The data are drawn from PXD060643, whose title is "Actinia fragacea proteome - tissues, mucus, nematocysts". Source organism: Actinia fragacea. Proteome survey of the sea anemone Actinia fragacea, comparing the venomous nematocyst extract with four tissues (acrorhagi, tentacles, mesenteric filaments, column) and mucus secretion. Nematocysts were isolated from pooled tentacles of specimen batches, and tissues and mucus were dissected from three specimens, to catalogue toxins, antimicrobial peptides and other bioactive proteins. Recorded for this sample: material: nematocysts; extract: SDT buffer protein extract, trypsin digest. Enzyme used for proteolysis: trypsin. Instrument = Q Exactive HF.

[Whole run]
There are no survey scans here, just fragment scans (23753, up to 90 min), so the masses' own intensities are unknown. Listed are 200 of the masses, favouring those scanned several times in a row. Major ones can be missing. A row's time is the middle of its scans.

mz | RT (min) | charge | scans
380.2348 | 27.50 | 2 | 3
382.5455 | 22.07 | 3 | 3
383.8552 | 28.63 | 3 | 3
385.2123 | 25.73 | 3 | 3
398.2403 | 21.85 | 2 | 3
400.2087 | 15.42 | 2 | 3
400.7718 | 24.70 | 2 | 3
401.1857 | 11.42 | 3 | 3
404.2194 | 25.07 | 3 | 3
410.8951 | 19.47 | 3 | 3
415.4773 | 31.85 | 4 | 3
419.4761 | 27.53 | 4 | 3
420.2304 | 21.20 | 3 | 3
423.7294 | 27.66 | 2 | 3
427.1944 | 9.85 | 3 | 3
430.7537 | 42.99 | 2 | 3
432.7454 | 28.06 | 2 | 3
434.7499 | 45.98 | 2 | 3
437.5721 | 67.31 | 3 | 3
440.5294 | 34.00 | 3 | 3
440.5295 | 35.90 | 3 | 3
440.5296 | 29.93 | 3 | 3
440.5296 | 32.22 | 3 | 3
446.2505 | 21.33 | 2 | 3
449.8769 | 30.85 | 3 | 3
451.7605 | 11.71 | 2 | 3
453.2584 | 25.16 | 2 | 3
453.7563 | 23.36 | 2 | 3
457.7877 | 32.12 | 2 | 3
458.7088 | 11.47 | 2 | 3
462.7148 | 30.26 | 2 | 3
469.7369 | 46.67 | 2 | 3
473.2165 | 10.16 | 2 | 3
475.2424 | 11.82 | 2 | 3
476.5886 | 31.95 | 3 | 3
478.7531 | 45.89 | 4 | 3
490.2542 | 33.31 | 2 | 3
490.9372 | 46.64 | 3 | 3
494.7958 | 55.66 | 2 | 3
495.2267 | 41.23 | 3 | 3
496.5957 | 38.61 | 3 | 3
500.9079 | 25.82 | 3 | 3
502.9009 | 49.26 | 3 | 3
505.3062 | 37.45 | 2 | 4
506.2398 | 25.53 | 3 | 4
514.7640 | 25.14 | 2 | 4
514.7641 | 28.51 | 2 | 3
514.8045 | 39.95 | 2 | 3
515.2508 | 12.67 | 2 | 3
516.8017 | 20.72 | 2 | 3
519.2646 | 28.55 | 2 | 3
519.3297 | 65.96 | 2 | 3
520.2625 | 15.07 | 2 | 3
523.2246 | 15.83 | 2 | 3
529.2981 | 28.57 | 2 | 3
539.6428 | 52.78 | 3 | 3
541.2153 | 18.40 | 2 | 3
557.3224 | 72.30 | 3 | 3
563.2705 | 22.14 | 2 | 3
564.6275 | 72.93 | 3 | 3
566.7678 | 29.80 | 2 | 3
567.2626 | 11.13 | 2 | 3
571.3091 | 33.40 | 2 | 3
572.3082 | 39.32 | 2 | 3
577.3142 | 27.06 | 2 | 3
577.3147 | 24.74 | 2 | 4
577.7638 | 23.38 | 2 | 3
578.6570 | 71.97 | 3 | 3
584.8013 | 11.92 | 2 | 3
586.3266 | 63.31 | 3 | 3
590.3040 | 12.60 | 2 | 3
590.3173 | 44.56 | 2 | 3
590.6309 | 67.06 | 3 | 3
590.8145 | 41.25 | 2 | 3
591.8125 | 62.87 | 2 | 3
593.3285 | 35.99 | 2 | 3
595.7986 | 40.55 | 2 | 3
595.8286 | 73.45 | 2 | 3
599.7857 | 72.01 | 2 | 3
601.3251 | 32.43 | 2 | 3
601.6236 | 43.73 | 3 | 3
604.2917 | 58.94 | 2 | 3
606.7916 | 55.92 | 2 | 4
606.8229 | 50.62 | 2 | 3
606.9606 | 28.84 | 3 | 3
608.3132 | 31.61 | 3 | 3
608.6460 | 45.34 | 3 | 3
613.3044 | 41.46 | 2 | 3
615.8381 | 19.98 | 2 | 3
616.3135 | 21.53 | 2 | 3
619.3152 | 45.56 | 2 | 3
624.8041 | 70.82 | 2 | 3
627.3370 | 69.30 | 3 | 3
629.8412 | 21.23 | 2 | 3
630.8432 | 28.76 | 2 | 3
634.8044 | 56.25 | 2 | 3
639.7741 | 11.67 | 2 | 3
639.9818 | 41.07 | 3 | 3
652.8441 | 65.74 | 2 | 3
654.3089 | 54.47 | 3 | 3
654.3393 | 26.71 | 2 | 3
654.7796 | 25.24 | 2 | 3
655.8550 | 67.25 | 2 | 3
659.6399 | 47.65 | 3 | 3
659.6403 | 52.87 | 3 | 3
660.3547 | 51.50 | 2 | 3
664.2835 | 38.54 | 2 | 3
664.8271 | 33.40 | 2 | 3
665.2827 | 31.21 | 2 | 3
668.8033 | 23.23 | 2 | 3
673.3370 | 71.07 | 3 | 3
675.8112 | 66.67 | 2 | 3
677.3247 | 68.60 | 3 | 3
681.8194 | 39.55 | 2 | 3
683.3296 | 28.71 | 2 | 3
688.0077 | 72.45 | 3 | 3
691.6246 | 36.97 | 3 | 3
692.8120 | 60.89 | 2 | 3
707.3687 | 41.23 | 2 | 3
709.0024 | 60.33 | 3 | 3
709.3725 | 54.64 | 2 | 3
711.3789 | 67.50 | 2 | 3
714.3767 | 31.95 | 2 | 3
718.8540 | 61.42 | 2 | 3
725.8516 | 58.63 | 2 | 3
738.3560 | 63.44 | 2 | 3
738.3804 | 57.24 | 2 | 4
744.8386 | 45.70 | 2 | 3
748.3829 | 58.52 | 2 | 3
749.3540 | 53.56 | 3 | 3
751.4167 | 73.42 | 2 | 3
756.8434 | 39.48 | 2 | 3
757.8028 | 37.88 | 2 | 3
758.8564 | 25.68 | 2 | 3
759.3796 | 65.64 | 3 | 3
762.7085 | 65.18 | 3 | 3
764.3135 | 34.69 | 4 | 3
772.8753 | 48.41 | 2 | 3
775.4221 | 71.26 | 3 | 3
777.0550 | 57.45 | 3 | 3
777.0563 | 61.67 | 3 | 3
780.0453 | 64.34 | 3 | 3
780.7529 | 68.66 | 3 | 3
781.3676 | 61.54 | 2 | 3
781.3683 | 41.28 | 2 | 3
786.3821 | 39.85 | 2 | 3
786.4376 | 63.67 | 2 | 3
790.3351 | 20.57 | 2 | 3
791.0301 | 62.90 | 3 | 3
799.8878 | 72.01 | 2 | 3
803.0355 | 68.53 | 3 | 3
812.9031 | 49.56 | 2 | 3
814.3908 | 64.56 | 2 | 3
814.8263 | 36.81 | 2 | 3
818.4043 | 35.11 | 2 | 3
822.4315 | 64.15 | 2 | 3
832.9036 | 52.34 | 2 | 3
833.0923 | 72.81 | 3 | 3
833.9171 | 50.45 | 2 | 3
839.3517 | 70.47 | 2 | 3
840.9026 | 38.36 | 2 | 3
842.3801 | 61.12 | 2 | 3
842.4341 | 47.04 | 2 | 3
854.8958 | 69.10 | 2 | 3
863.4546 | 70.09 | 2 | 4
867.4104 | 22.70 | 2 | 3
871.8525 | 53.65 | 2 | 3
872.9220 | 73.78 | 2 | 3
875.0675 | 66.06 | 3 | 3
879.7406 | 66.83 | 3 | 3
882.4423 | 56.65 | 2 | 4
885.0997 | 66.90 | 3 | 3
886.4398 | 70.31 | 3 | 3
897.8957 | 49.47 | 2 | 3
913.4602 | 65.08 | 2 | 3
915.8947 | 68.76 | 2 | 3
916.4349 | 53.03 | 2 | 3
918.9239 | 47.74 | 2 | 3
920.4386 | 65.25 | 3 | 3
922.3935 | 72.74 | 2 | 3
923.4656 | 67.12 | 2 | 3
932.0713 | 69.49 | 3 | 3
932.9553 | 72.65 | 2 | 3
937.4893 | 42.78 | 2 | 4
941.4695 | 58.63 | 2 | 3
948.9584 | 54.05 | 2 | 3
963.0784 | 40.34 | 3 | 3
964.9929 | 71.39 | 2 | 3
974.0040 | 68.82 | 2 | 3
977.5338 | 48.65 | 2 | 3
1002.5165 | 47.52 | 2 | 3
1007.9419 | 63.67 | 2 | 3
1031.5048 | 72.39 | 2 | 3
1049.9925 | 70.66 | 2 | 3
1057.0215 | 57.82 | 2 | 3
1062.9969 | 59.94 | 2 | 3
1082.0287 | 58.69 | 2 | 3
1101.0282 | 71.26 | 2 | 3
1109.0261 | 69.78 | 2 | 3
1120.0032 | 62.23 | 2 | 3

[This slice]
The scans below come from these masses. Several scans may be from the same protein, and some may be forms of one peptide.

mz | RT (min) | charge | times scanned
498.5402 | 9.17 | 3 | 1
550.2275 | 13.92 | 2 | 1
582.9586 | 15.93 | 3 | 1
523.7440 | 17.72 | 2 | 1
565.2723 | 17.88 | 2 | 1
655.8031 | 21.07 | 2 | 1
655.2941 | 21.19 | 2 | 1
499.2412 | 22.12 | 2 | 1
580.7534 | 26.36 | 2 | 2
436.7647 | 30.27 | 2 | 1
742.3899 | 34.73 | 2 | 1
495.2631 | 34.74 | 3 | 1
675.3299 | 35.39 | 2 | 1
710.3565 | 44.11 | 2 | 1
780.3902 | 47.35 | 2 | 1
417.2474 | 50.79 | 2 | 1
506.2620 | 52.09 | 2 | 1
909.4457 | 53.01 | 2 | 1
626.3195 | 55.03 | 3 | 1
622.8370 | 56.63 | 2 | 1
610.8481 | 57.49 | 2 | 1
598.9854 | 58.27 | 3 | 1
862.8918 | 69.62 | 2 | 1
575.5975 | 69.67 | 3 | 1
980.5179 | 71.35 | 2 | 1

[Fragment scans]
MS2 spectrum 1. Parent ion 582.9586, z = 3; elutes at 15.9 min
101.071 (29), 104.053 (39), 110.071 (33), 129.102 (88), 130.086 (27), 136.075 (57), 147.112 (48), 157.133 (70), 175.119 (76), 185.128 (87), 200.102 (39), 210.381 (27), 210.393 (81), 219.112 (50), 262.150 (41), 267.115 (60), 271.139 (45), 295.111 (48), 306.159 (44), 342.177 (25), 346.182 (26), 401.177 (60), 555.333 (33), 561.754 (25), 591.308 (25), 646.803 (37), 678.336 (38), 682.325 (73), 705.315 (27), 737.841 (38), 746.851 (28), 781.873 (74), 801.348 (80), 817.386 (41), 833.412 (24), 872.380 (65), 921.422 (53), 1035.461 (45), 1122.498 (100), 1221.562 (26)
Candidates:
  LAAQAAVSSDKESANER (firm)
Source protein: Cytoplasmic dynein 1 intermediate chain 2-like (LOC116300080, A0A6P8IDY1, Actinia tenebrosa)
Matched peaks: 101.071 (imm Q), 157.133 (a2), 175.119 (y1), 185.128 (b2), 200.102 (internal AQ), 271.139 (internal AAQ), 342.177 (internal AAQA), 401.177 (y3-NH3), 561.754 (y10++), 646.803 (y12++), 682.325 (y13++), 705.315 (y6), 737.841 (y14-NH3++), 781.873 (y15++), 817.386 (y16++), 833.412 (y7), 1035.461 (y9), 1122.498 (y10), 1221.562 (y11)

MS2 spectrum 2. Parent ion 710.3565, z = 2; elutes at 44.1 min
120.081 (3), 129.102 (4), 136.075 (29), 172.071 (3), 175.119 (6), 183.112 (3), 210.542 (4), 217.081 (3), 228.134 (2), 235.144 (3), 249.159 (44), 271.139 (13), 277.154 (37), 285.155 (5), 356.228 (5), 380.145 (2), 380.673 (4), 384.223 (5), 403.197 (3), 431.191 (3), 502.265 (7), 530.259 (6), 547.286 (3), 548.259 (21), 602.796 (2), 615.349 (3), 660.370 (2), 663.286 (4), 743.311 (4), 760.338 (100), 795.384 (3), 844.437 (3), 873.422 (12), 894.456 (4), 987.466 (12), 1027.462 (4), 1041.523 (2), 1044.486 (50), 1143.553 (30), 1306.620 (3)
Candidates:
  LYVGNLPDNC[+57.0215]VR (firm)
Source protein: RNA-binding protein lark-like isoform X1 (LOC116299349, A0A6P8I5L5, Actinia tenebrosa)
Matched peaks: 136.075 (imm Y), 172.071 (internal GN), 175.119 (y1), 228.134 (internal NL), 249.159 (a2), 271.139 (internal VGN), 277.154 (b2), 285.155 (internal GNL), 380.673 (y6++), 384.223 (internal VGNL), 530.259 (b5-NH3), 547.286 (b5), 548.259 (y4), 660.370 (b6), 663.286 (y5), 743.311 (y6-NH3), 760.338 (y6), 873.422 (y7), 987.466 (y8), 1027.462 (y9-NH3), 1044.486 (y9), 1143.553 (y10), 1306.620 (y11)

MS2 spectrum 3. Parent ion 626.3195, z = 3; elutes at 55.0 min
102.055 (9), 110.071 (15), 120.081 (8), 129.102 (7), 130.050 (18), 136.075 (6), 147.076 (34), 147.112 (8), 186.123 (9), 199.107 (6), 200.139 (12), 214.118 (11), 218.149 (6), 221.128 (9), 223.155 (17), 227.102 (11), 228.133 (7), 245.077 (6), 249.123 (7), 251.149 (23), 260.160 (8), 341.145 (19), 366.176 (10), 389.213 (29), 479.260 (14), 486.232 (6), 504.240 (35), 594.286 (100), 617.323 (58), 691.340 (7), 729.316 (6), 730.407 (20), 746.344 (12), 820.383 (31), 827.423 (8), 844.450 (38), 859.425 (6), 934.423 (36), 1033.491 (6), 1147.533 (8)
Candidates:
  HIDIDPENVNILDGNAK (firm)
Source protein: Glucosamine-6-phosphate isomerase (LOC116307094, A0A6P8J7L0, Actinia tenebrosa)
Matched peaks: 102.055 (imm E), 110.071 (imm H), 129.102 (y1-H2O), 147.112 (y1), 186.123 (internal NV-CO), 199.107 (internal PE-CO), 200.139 (y2-H2O), 214.118 (internal NV), 218.149 (y2), 223.155 (a2), 227.102 (internal PE), 228.133 (internal NI), 251.149 (b2), 341.145 (internal PEN), 366.176 (b3), 389.213 (y4), 479.260 (b4), 486.232 (y5-H2O), 504.240 (y5), 594.286 (b5), 617.323 (y6), 691.340 (b6), 730.407 (y7), 820.383 (b7), 827.423 (y8-NH3), 844.450 (y8), 934.423 (b8), 1033.491 (b9), 1147.533 (b10)

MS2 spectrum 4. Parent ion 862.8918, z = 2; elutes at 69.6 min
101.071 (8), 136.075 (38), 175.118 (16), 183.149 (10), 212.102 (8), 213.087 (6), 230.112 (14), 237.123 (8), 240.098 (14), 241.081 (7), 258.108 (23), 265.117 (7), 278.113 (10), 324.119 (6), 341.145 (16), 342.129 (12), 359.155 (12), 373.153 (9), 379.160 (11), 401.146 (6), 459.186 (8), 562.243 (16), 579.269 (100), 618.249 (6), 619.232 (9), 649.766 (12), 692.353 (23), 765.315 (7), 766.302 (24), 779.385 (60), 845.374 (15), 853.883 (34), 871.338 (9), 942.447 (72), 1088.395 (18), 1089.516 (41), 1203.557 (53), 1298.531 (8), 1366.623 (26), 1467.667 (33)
Candidates:
  QETYNFYSLPFC[+57.0215]R (firm)
Source protein: Transmembrane 9 superfamily member (LOC116290638, A0A6P8HLT7, Actinia tenebrosa)
Matched peaks: 101.071 (a1), 136.075 (imm Y), 175.118 (y1), 230.112 (a2), 237.123 (internal TY-CO), 240.098 (b2-H2O), 241.081 (b2-NH3), 258.108 (b2), 265.117 (internal TY), 278.113 (internal YN), 341.145 (b3-H2O), 342.129 (b3-NH3), 359.155 (b3), 379.160 (internal TYN), 562.243 (y4-NH3), 579.269 (y4), 618.249 (b5-H2O), 619.232 (b5-NH3), 692.353 (y5), 765.315 (b6-H2O), 766.302 (b6-NH3), 779.385 (y6), 853.883 (parent-H2O++), 942.447 (y7), 1089.516 (y8), 1203.557 (y9), 1366.623 (y10), 1467.667 (y11)

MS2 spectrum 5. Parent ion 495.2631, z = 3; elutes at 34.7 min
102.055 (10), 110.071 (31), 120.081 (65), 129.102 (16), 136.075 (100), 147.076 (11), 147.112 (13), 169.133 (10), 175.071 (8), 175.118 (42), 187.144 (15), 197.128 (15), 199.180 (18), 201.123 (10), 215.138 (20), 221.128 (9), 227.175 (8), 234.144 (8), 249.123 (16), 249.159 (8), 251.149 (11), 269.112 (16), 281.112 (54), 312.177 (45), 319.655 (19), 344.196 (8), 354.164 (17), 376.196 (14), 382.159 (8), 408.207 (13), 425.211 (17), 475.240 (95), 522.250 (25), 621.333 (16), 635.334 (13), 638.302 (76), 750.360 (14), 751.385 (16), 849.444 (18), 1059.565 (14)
Candidates:
  SSLHPVLDLNSSSK (firm)
Source protein: Uncharacterized protein LOC116293405 (LOC116293405, A0A6P8HNS4, Actinia tenebrosa)
Matched peaks: 110.071 (imm H), 129.102 (y1-H2O), 147.076 (a2), 147.112 (y1), 175.071 (b2), 234.144 (y2), 408.207 (y4), 425.211 (b4), 522.250 (y5), 621.333 (b6), 635.334 (y6), 750.360 (y7), 849.444 (b8), 1059.565 (y10)

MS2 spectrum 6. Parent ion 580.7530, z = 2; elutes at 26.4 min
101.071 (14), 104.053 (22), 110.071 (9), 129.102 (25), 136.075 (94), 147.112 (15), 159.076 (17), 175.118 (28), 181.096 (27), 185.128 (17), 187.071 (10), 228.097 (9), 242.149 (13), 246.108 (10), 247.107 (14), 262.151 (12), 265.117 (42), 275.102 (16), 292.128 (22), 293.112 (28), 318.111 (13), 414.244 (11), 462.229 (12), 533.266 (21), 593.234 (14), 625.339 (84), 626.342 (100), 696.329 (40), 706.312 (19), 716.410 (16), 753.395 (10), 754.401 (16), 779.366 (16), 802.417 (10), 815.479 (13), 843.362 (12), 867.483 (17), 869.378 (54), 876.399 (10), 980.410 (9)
Candidates:
  YQYIC[+57.0215]EER (good)
Source protein: Uncharacterized protein LOC116307407 (LOC116307407, A0A6P8J6K3, Actinia tenebrosa)
Matched peaks: 101.071 (imm Q), 136.075 (imm Y), 175.118 (y1), 275.102 (b2-NH3), 292.128 (b2), 593.234 (y4), 706.312 (y5), 869.378 (y6), 980.410 (y7-NH3)

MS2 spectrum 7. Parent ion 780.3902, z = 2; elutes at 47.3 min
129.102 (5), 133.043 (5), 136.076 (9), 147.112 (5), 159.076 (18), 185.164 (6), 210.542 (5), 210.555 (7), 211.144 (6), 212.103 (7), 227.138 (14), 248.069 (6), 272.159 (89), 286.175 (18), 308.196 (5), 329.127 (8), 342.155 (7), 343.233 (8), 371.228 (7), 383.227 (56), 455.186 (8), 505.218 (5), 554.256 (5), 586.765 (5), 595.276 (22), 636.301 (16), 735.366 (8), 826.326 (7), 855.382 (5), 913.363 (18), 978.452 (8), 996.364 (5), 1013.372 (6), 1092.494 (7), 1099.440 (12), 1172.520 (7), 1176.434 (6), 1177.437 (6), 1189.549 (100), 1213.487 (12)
Candidates:
  SALVPNNEVTEAMGK (firm)
Source protein: 4-hydroxyphenylpyruvate dioxygenase (LOC116288807, A0A6P8H8F0, Actinia tenebrosa)
Matched peaks: 129.102 (y1-H2O), 147.112 (y1), 159.076 (b2), 212.103 (internal PN), 272.159 (b3), 343.233 (a4), 371.228 (b4), 455.186 (internal PNNE), 554.256 (internal PNNEV), 586.765 (y11-NH3++), 595.276 (y11++), 636.301 (y6), 735.366 (y7), 978.452 (y9), 1092.494 (y10), 1172.520 (y11-NH3), 1189.549 (y11)

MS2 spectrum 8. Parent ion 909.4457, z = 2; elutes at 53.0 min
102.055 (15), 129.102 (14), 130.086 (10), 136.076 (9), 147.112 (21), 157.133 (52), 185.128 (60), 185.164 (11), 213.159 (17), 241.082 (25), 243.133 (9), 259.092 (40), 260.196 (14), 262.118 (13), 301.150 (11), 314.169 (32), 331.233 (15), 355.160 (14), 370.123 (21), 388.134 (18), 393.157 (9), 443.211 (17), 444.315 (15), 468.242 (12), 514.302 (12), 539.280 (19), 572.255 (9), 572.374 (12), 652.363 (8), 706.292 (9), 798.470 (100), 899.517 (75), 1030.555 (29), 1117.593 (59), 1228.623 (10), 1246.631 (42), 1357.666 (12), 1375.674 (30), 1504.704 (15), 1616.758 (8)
Candidates:
  ALEEEESMTPEQLAIK (firm)
Source protein: 26S proteasome non-ATPase regulatory subunit 14 (LOC116293205, A0A6P8HUW6, Actinia tenebrosa)
Matched peaks: 102.055 (imm E), 129.102 (y1-H2O), 130.086 (y1-NH3), 147.112 (y1), 157.133 (a2), 185.128 (b2), 241.082 (internal EE-H2O), 243.133 (internal LE), 259.092 (internal EE), 260.196 (y2), 314.169 (b3), 331.233 (y3), 355.160 (internal PEQ), 370.123 (internal EEE-H2O), 388.134 (internal EEE), 443.211 (b4), 444.315 (y4), 468.242 (internal PEQL), 539.280 (internal PEQLA), 572.255 (b5), 572.374 (y5), 652.363 (internal PEQLAI), 798.470 (y7), 899.517 (y8), 1030.555 (y9), 1117.593 (y10), 1228.623 (y11-H2O), 1246.631 (y11), 1357.666 (y12-H2O), 1375.674 (y12), 1504.704 (y13)

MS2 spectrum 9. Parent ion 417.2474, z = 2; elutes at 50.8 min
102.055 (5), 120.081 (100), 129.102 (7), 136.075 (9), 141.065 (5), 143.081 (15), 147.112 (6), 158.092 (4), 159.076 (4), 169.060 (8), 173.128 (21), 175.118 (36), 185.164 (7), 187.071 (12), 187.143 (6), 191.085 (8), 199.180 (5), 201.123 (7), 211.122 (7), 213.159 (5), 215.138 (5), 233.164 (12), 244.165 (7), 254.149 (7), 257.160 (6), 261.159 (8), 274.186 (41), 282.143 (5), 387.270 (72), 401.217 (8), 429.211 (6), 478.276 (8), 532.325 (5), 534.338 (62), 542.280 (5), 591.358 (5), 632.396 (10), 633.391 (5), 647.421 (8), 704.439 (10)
Candidates:
  EGLFLVR (firm)
Source protein: Tyrosine-protein kinase (LOC116303480, A0A6P8IPD1, Actinia tenebrosa)
Matched peaks: 102.055 (a1), 120.081 (imm F), 158.092 (y1-NH3), 159.076 (a2), 169.060 (b2-H2O), 175.118 (y1), 185.164 (internal LV-CO), 187.071 (b2), 213.159 (internal LV), 233.164 (internal LF-CO), 257.160 (y2-NH3), 261.159 (internal LF), 274.186 (y2), 282.143 (b3-H2O), 387.270 (y3), 429.211 (b4-H2O), 534.338 (y4), 647.421 (y5), 704.439 (y6)

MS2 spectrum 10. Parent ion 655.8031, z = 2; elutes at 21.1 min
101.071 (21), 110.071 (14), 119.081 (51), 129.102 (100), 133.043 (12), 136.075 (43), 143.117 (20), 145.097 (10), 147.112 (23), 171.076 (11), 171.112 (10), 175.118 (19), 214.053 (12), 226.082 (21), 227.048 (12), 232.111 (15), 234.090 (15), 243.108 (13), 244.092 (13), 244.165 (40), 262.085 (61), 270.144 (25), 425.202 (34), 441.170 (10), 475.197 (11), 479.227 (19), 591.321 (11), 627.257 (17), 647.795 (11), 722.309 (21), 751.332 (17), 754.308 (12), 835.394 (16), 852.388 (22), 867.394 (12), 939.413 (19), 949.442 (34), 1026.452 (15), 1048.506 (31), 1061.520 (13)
Candidates:
  TC[+57.0215]VNINEC[+57.0215]ATK with an M+1 precursor (firm)
Source protein: Fibrillin-1-like (LOC116292408, A0A6P8HGQ1, Actinia tenebrosa)
Matched peaks: 129.102 (y1-H2O), 133.043 (imm C(cam)), 147.112 (y1), 234.090 (a2), 262.085 (b2), 475.197 (b4), 479.227 (y4), 722.309 (y6), 835.394 (y7), 949.442 (y8), 1048.506 (y9)

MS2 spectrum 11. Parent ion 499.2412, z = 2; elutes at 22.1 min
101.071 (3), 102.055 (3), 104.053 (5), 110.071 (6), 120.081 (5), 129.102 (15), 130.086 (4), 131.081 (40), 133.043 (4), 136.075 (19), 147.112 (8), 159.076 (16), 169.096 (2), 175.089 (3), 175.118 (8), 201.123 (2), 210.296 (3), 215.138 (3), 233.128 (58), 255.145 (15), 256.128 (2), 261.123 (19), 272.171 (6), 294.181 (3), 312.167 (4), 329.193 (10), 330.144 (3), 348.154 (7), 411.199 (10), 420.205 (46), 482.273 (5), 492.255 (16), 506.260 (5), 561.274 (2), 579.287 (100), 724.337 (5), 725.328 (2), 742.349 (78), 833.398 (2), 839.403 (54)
Candidates:
  SAPYSYGPR (firm)
Source protein: RNA-binding protein lark-like isoform X1 (LOC116299349, A0A6P8I5L5, Actinia tenebrosa)
Matched peaks: 131.081 (a2), 136.075 (imm Y), 159.076 (b2), 169.096 (internal AP), 175.118 (y1), 233.128 (internal PY-CO), 255.145 (y2-NH3), 256.128 (b3), 261.123 (internal PY), 272.171 (y2), 312.167 (y3-NH3), 329.193 (y3), 330.144 (internal PYS-H2O), 348.154 (internal PYS), 411.199 (y7-H2O++), 420.205 (y7++), 492.255 (y4), 561.274 (y5-H2O), 579.287 (y5), 724.337 (y6-H2O), 725.328 (y6-NH3), 742.349 (y6), 839.403 (y7)

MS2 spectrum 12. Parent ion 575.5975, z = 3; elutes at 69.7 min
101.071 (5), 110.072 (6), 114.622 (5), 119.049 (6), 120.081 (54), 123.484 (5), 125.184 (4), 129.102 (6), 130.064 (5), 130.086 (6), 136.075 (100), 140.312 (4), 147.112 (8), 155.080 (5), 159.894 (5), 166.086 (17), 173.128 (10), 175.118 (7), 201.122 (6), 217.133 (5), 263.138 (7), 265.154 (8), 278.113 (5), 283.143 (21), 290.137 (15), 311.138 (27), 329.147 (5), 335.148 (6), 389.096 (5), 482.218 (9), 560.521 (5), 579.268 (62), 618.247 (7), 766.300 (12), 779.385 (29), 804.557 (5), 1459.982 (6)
Same neutral mass as scan 4, in a different charge state and at about the same time. Shared peaks include scan 4's y1, y4 and y6.
Candidates:
  QETYNFYSLPFC[+57.0215]R (good)
Source protein: Transmembrane 9 superfamily member (LOC116290638, A0A6P8HLT7, Actinia tenebrosa)
Matched peaks: 101.071 (a1), 120.081 (imm F), 136.075 (imm Y), 173.128 (internal SL-CO), 175.118 (y1), 201.122 (internal SL), 278.113 (internal YN), 283.143 (internal FY-CO), 290.137 (y4++), 311.138 (internal FY), 335.148 (y2), 482.218 (y3), 579.268 (y4), 618.247 (b5-H2O), 766.300 (b6-NH3), 779.385 (y6)

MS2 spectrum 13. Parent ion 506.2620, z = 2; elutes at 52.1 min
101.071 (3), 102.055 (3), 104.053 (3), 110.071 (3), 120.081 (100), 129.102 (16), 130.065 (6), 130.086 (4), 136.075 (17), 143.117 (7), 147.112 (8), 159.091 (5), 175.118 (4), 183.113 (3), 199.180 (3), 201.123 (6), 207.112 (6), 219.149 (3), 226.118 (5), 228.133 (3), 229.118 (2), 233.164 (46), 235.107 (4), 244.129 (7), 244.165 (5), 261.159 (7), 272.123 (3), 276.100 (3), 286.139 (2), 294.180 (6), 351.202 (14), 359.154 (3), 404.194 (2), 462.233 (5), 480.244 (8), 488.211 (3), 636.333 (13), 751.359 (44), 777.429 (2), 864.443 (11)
Candidates:
  FLDGVEGFK (firm)
Source protein: Guanylate-binding protein 7-like (LOC116302813, A0A6P8IMI9, Actinia tenebrosa)
Matched peaks: 102.055 (imm E), 120.081 (imm F), 129.102 (y1-H2O), 130.086 (y1-NH3), 147.112 (y1), 201.123 (internal LD-CO), 229.118 (internal LD), 233.164 (a2), 261.159 (b2), 272.123 (internal DGV), 286.139 (internal LDG), 294.180 (y2), 351.202 (y3), 462.233 (y4-H2O), 480.244 (y4), 636.333 (y6), 751.359 (y7), 864.443 (y8)

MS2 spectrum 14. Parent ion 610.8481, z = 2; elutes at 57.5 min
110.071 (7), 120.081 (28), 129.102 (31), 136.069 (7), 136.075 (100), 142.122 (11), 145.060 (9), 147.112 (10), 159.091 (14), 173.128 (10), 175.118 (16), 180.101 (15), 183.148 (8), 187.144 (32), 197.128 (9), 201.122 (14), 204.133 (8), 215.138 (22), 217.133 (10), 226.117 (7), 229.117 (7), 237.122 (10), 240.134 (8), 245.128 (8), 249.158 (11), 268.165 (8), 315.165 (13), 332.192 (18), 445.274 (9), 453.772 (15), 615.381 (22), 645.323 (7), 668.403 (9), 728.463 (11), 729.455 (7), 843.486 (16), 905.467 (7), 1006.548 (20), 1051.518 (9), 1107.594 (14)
Candidates:
  ITYDLGLIQGK (firm)
Source protein: Transient receptor potential cation channel subfamily A member 1-like (LOC116308920, A0A6P8J5B5, Actinia tenebrosa)
Matched peaks: 129.102 (y1-H2O), 136.075 (imm Y), 147.112 (y1), 187.144 (a2), 197.128 (b2-H2O), 201.122 (internal DL-CO), 204.133 (y2), 215.138 (b2), 229.117 (internal DL), 315.165 (y3-NH3), 332.192 (y3), 445.274 (y4), 615.381 (y6), 645.323 (b6-H2O), 728.463 (y7), 843.486 (y8), 1006.548 (y9), 1107.594 (y10)

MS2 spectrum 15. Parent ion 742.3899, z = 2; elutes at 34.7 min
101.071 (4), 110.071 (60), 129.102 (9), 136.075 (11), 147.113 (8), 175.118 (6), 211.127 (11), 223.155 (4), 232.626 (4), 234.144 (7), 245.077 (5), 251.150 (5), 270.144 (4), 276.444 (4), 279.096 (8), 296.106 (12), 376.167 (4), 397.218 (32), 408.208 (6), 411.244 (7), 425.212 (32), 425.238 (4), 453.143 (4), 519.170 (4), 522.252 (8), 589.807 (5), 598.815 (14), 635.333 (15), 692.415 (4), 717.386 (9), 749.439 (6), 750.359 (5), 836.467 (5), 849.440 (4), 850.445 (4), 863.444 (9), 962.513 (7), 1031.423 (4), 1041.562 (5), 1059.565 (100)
Same neutral mass as scan 5, at another charge and at about the same time. The peaks in common include that scan's b8, y1, y2, y4, y5, y6, y7 and y10.
Candidates:
  SSLHPVLDLNSSSK (firm)
Source protein: Uncharacterized protein LOC116293405 (LOC116293405, A0A6P8HNS4, Actinia tenebrosa)
Matched peaks: 110.071 (imm H), 129.102 (y1-H2O), 147.113 (y1), 223.155 (internal LH-CO), 234.144 (y2), 251.150 (internal LH), 270.144 (b3-H2O), 397.218 (a4), 408.208 (y4), 425.212 (b4), 425.238 (internal PVLD), 522.252 (y5), 589.807 (y11-H2O++), 598.815 (y11++), 635.333 (y6), 750.359 (y7), 849.440 (b8), 850.445 (b8 M+1), 863.444 (y8), 1041.562 (y10-H2O), 1059.565 (y10)

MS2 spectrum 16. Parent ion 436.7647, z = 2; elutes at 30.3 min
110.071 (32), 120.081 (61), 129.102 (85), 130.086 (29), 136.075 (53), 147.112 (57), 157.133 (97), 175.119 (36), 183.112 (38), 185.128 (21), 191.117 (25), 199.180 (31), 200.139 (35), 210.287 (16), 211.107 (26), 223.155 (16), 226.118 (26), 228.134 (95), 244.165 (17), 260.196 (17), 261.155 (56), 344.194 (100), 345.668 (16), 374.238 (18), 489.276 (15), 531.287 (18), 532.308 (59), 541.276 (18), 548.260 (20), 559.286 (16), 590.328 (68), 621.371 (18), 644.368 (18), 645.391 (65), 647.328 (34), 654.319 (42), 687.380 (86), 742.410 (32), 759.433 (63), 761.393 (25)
Candidates:
  INLGTINK (firm)
Source protein: Uncharacterized protein LOC116293405 (LOC116293405, A0A6P8HNS4, Actinia tenebrosa)
Matched peaks: 129.102 (y1-H2O), 130.086 (y1-NH3), 147.112 (y1), 200.139 (a2), 211.107 (b2-NH3), 228.134 (b2), 261.155 (y2), 374.238 (y3), 532.308 (y5), 645.391 (y6), 742.410 (y7-NH3), 759.433 (y7)

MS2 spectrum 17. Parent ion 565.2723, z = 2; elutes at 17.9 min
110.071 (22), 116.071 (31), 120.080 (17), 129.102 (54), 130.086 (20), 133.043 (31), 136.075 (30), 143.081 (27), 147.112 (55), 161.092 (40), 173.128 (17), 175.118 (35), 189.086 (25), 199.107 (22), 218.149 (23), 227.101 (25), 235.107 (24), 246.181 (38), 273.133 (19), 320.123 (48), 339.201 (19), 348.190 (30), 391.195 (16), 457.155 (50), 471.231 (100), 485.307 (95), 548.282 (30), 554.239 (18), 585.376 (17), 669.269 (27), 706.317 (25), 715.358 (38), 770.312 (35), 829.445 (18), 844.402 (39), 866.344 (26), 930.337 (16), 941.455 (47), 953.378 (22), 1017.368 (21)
Candidates:
  STPEDDPQLK (firm)
Source protein: Uncharacterized protein LOC116293405 (LOC116293405, A0A6P8HNS4, Actinia tenebrosa)
Matched peaks: 129.102 (y1-H2O), 130.086 (y1-NH3), 147.112 (y1), 161.092 (a2), 189.086 (b2), 339.201 (internal PQL), 457.155 (internal PEDD), 471.231 (y8++), 485.307 (y4), 715.358 (y6), 844.402 (y7), 941.455 (y8)

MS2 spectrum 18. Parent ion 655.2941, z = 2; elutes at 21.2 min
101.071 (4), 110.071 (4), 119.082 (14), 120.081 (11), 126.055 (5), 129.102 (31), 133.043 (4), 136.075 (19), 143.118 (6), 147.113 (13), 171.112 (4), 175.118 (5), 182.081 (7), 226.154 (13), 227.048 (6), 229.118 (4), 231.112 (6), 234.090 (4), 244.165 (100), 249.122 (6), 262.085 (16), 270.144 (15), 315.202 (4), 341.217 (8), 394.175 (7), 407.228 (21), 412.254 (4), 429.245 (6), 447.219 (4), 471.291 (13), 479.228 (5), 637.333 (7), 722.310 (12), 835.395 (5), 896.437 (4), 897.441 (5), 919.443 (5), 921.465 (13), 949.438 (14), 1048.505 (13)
Candidates:
  TC[+57.0215]VNINEC[+57.0215]ATK (good)
Source protein: Fibrillin-1-like (LOC116292408, A0A6P8HGQ1, Actinia tenebrosa)
Matched peaks: 129.102 (y1-H2O), 133.043 (imm C(cam)), 147.113 (y1), 234.090 (a2), 262.085 (b2), 479.228 (y4), 722.310 (y6), 835.395 (y7), 949.438 (y8), 1048.505 (y9)

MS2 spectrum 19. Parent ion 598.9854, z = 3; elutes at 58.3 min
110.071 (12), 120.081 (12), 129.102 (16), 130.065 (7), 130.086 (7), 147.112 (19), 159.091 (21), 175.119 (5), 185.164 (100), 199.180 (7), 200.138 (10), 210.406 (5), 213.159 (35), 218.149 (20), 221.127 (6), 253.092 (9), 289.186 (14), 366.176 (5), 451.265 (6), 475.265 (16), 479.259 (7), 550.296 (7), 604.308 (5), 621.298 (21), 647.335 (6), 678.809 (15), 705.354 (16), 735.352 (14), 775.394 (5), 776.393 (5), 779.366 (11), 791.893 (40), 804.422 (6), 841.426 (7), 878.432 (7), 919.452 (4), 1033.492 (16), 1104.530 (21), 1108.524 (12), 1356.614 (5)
Candidates:
  LVILDHANDVSE[+14.0157]WAAK (fair)
Source protein: Glucosamine-6-phosphate isomerase (LOC116307094, A0A6P8J7L0, Actinia tenebrosa), if the peptide is right
Matched peaks: 110.071 (imm H), 129.102 (y1-H2O), 130.086 (y1-NH3), 147.112 (y1), 159.091 (imm W), 185.164 (a2), 200.138 (y2-H2O), 213.159 (b2), 218.149 (y2), 253.092 (internal DH), 289.186 (y3), 366.176 (internal LDH), 475.265 (y4), 479.259 (internal ILDH), 621.298 (y11++), 678.809 (y12++), 705.354 (y6), 735.352 (y13++), 791.893 (y14++), 804.422 (y7), 841.426 (y15++), 919.452 (y8), 1033.492 (y9), 1104.530 (y10), 1356.614 (y12)

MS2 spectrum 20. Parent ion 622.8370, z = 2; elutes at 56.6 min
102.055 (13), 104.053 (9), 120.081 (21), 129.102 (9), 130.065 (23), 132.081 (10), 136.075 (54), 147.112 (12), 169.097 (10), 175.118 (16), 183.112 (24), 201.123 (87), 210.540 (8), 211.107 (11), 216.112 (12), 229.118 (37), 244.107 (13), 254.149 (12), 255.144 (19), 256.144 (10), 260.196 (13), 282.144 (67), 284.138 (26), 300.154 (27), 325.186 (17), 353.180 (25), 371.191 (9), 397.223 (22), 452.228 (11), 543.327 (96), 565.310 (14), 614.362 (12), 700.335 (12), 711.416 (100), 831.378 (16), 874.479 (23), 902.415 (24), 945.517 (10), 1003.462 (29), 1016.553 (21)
Candidates:
  VEAAKEIEDIK (tentative)
Source protein: Uncharacterized protein LOC116290779 (LOC116290779, A0A6P8HM70, Actinia tenebrosa), if the peptide is right
Matched peaks: 102.055 (imm E), 129.102 (y1-H2O), 147.112 (y1), 201.123 (a2), 211.107 (b2-H2O), 229.118 (b2), 260.196 (y2), 282.144 (b3-H2O), 300.154 (b3), 353.180 (b4-H2O), 371.191 (b4), 874.479 (y7), 945.517 (y8), 1016.553 (y9)

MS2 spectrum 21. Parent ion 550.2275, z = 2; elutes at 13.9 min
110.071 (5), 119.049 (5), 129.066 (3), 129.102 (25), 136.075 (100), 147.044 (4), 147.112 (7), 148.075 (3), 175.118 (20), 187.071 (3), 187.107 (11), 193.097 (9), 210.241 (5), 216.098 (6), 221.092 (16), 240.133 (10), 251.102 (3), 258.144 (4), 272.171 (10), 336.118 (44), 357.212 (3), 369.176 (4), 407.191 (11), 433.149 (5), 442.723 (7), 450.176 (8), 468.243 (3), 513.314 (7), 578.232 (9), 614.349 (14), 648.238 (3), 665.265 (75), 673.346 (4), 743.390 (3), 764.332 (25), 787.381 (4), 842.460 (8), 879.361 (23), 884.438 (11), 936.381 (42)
Candidates:
  YGDVSQC[+57.0215]DR (firm)
Source protein: RNA-binding protein lark-like isoform X1 (LOC116299349, A0A6P8I5L5, Actinia tenebrosa)
Matched peaks: 136.075 (imm Y), 175.118 (y1), 187.107 (internal VS), 193.097 (a2), 216.098 (internal SQ), 221.092 (b2), 336.118 (b3), 433.149 (y3-NH3), 450.176 (y3), 578.232 (y4), 648.238 (y5-NH3), 665.265 (y5), 764.332 (y6), 879.361 (y7), 936.381 (y8)

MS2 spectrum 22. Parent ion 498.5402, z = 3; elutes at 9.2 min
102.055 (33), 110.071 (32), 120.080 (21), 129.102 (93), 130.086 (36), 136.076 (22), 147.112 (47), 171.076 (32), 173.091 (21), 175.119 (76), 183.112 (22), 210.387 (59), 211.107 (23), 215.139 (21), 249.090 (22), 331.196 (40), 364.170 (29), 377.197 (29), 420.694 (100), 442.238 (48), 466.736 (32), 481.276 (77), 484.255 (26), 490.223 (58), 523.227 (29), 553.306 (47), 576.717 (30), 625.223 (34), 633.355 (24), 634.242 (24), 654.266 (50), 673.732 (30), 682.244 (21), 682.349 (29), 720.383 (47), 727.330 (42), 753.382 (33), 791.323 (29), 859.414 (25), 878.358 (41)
Candidates:
  INNGGC[+57.0215]SHMC[+57.0215]TSR (firm)
Source protein: Fibrillin-1-like (LOC116292408, A0A6P8HGQ1, Actinia tenebrosa)
Matched peaks: 110.071 (imm H), 175.119 (y1), 211.107 (b2-NH3), 523.227 (y4), 576.717 (y10++), 625.223 (y11-NH3++), 654.266 (y5), 682.244 (y12-NH3++), 791.323 (y6), 878.358 (y7)

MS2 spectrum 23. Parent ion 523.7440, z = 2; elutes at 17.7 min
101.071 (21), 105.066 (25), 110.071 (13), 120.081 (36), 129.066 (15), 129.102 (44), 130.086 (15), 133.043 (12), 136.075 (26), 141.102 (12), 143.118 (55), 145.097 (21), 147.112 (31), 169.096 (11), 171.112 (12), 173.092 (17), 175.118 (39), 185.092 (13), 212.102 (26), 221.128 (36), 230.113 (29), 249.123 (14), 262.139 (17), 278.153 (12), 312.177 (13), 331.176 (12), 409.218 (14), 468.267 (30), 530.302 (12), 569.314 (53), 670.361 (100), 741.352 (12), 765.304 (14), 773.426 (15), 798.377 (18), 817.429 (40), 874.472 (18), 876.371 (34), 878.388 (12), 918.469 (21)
Candidates:
  AVGSGSDYYK (tentative)
Source protein: Tyrosine-protein kinase (LOC116303480, A0A6P8IPD1, Actinia tenebrosa), if the peptide is right
Matched peaks: 129.102 (y1-H2O), 130.086 (y1-NH3), 136.075 (imm Y), 143.118 (a2), 147.112 (y1), 171.112 (b2), 876.371 (y8)

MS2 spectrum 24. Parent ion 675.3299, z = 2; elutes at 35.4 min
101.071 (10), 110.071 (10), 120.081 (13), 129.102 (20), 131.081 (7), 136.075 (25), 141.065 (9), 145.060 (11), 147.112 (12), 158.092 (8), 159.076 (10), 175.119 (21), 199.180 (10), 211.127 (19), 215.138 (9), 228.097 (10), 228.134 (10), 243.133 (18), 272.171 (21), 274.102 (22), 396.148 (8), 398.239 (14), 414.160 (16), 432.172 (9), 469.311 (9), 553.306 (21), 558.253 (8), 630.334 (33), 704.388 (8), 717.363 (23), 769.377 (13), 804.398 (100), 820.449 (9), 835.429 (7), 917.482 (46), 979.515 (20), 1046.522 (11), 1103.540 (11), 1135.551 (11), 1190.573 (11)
Candidates:
  GTSGEISSPNFPR with an M+1 precursor (firm)
Source protein: Fibrillin-1-like (LOC116292408, A0A6P8HGQ1, Actinia tenebrosa)
Matched peaks: 120.081 (imm F), 131.081 (a2), 141.065 (b2-H2O), 145.060 (internal SG), 158.092 (y1-NH3), 159.076 (b2), 175.119 (y1), 215.138 (internal EI-CO), 228.097 (b3-H2O), 243.133 (internal EI), 272.171 (y2), 274.102 (internal SGE), 414.160 (b5-H2O), 432.172 (b5), 630.334 (y5), 717.363 (y6), 804.398 (y7), 917.482 (y8), 1046.522 (y9), 1103.540 (y10), 1190.573 (y11)

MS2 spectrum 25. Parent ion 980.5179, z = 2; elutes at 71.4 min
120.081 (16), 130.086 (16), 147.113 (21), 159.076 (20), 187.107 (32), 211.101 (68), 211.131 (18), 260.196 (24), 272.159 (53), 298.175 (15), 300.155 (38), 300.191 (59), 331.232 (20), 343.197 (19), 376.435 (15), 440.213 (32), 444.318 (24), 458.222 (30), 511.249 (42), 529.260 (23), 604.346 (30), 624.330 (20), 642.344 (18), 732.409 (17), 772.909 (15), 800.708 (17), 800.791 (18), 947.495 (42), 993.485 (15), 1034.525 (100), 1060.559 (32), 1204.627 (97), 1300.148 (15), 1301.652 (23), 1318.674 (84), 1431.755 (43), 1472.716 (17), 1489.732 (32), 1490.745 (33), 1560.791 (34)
Candidates:
  SALADALNGLSSQQC[+57.0215]LALK (firm)
Source protein: Uncharacterized protein LOC116293405 (LOC116293405, A0A6P8HNS4, Actinia tenebrosa)
Matched peaks: 130.086 (y1-NH3), 147.113 (y1), 159.076 (b2), 260.196 (y2), 272.159 (b3), 300.155 (internal LAD), 331.232 (y3), 343.197 (b4), 440.213 (b5-H2O), 444.318 (y4), 458.222 (b5), 511.249 (b6-H2O), 529.260 (b6), 604.346 (y5), 624.330 (b7-H2O), 642.344 (b7), 732.409 (y6), 947.495 (y8), 1034.525 (y9), 1204.627 (y11), 1301.652 (y12-NH3), 1318.674 (y12), 1431.755 (y13)

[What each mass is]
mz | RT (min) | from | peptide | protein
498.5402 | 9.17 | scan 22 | INNGGC[+57.0215]SHMC[+57.0215]TSR | Fibrillin-1-like (A0A6P8HGQ1)
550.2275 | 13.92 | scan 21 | YGDVSQC[+57.0215]DR | RNA-binding protein lark-like isoform X1 (A0A6P8I5L5)
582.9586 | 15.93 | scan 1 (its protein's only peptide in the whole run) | LAAQAAVSSDKESANER | Cytoplasmic dynein 1 intermediate chain 2-like (A0A6P8IDY1) (rests on one peptide)
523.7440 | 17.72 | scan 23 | AVGSGSDYYK (uncertain) | Tyrosine-protein kinase (A0A6P8IPD1), if the peptide is right
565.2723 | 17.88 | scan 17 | STPEDDPQLK | Uncharacterized protein LOC116293405 (A0A6P8HNS4)
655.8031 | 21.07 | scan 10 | TC[+57.0215]VNINEC[+57.0215]ATK with an M+1 precursor | Fibrillin-1-like (A0A6P8HGQ1)
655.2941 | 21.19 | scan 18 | TC[+57.0215]VNINEC[+57.0215]ATK | Fibrillin-1-like (A0A6P8HGQ1)
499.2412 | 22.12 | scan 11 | SAPYSYGPR | RNA-binding protein lark-like isoform X1 (A0A6P8I5L5)
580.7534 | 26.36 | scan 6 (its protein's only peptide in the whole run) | YQYIC[+57.0215]EER | Uncharacterized protein LOC116307407 (A0A6P8J6K3) (rests on one peptide)
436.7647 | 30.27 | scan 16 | INLGTINK | Uncharacterized protein LOC116293405 (A0A6P8HNS4)
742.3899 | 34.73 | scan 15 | SSLHPVLDLNSSSK | Uncharacterized protein LOC116293405 (A0A6P8HNS4)
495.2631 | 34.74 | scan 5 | SSLHPVLDLNSSSK | Uncharacterized protein LOC116293405 (A0A6P8HNS4)
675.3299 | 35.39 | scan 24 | GTSGEISSPNFPR with an M+1 precursor | Fibrillin-1-like (A0A6P8HGQ1)
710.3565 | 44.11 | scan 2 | LYVGNLPDNC[+57.0215]VR | RNA-binding protein lark-like isoform X1 (A0A6P8I5L5)
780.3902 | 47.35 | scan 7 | SALVPNNEVTEAMGK | 4-hydroxyphenylpyruvate dioxygenase (A0A6P8H8F0)
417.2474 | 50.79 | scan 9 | EGLFLVR | Tyrosine-protein kinase (A0A6P8IPD1)
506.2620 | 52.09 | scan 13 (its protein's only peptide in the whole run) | FLDGVEGFK | Guanylate-binding protein 7-like (A0A6P8IMI9) (rests on one peptide)
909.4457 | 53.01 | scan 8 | ALEEEESMTPEQLAIK | 26S proteasome non-ATPase regulatory subunit 14 (A0A6P8HUW6)
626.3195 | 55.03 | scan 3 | HIDIDPENVNILDGNAK | Glucosamine-6-phosphate isomerase (A0A6P8J7L0)
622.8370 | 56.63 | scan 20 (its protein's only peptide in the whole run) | VEAAKEIEDIK (uncertain) | Uncharacterized protein LOC116290779 (A0A6P8HM70), if the peptide is right (rests on one peptide)
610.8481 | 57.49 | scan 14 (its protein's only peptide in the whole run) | ITYDLGLIQGK | Transient receptor potential cation channel subfamily A member 1-like (A0A6P8J5B5) (rests on one peptide)
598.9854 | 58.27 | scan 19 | LVILDHANDVSE[+14.0157]WAAK (uncertain) | Glucosamine-6-phosphate isomerase (A0A6P8J7L0), if the peptide is right
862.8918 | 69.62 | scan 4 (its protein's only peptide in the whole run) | QETYNFYSLPFC[+57.0215]R | Transmembrane 9 superfamily member (A0A6P8HLT7) (rests on one peptide)
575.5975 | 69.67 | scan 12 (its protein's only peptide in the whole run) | QETYNFYSLPFC[+57.0215]R | Transmembrane 9 superfamily member (A0A6P8HLT7) (rests on one peptide)
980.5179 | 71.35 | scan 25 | SALADALNGLSSQQC[+57.0215]LALK | Uncharacterized protein LOC116293405 (A0A6P8HNS4)

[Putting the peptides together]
- Scans 2, 11 and 21: 3 peptides of RNA-binding protein lark-like isoform X1 (LOC116299349, A0A6P8I5L5, Actinia tenebrosa). These scans cover residues 59-70, 80-88 and 168-176 of its 241 residues.
- Scans 5, 15, 16, 17 and 25: 4 peptides of Uncharacterized protein LOC116293405 (LOC116293405, A0A6P8HNS4, Actinia tenebrosa). These scans cover residues 18-31, 116-123, 366-384 and 406-415 of its 468 residues.
- Scans 10, 18, 22 and 24: 3 peptides of Fibrillin-1-like (LOC116292408, A0A6P8HGQ1, Actinia tenebrosa). These scans cover residues 51-63, 285-297 and 358-368 of its 1070 residues.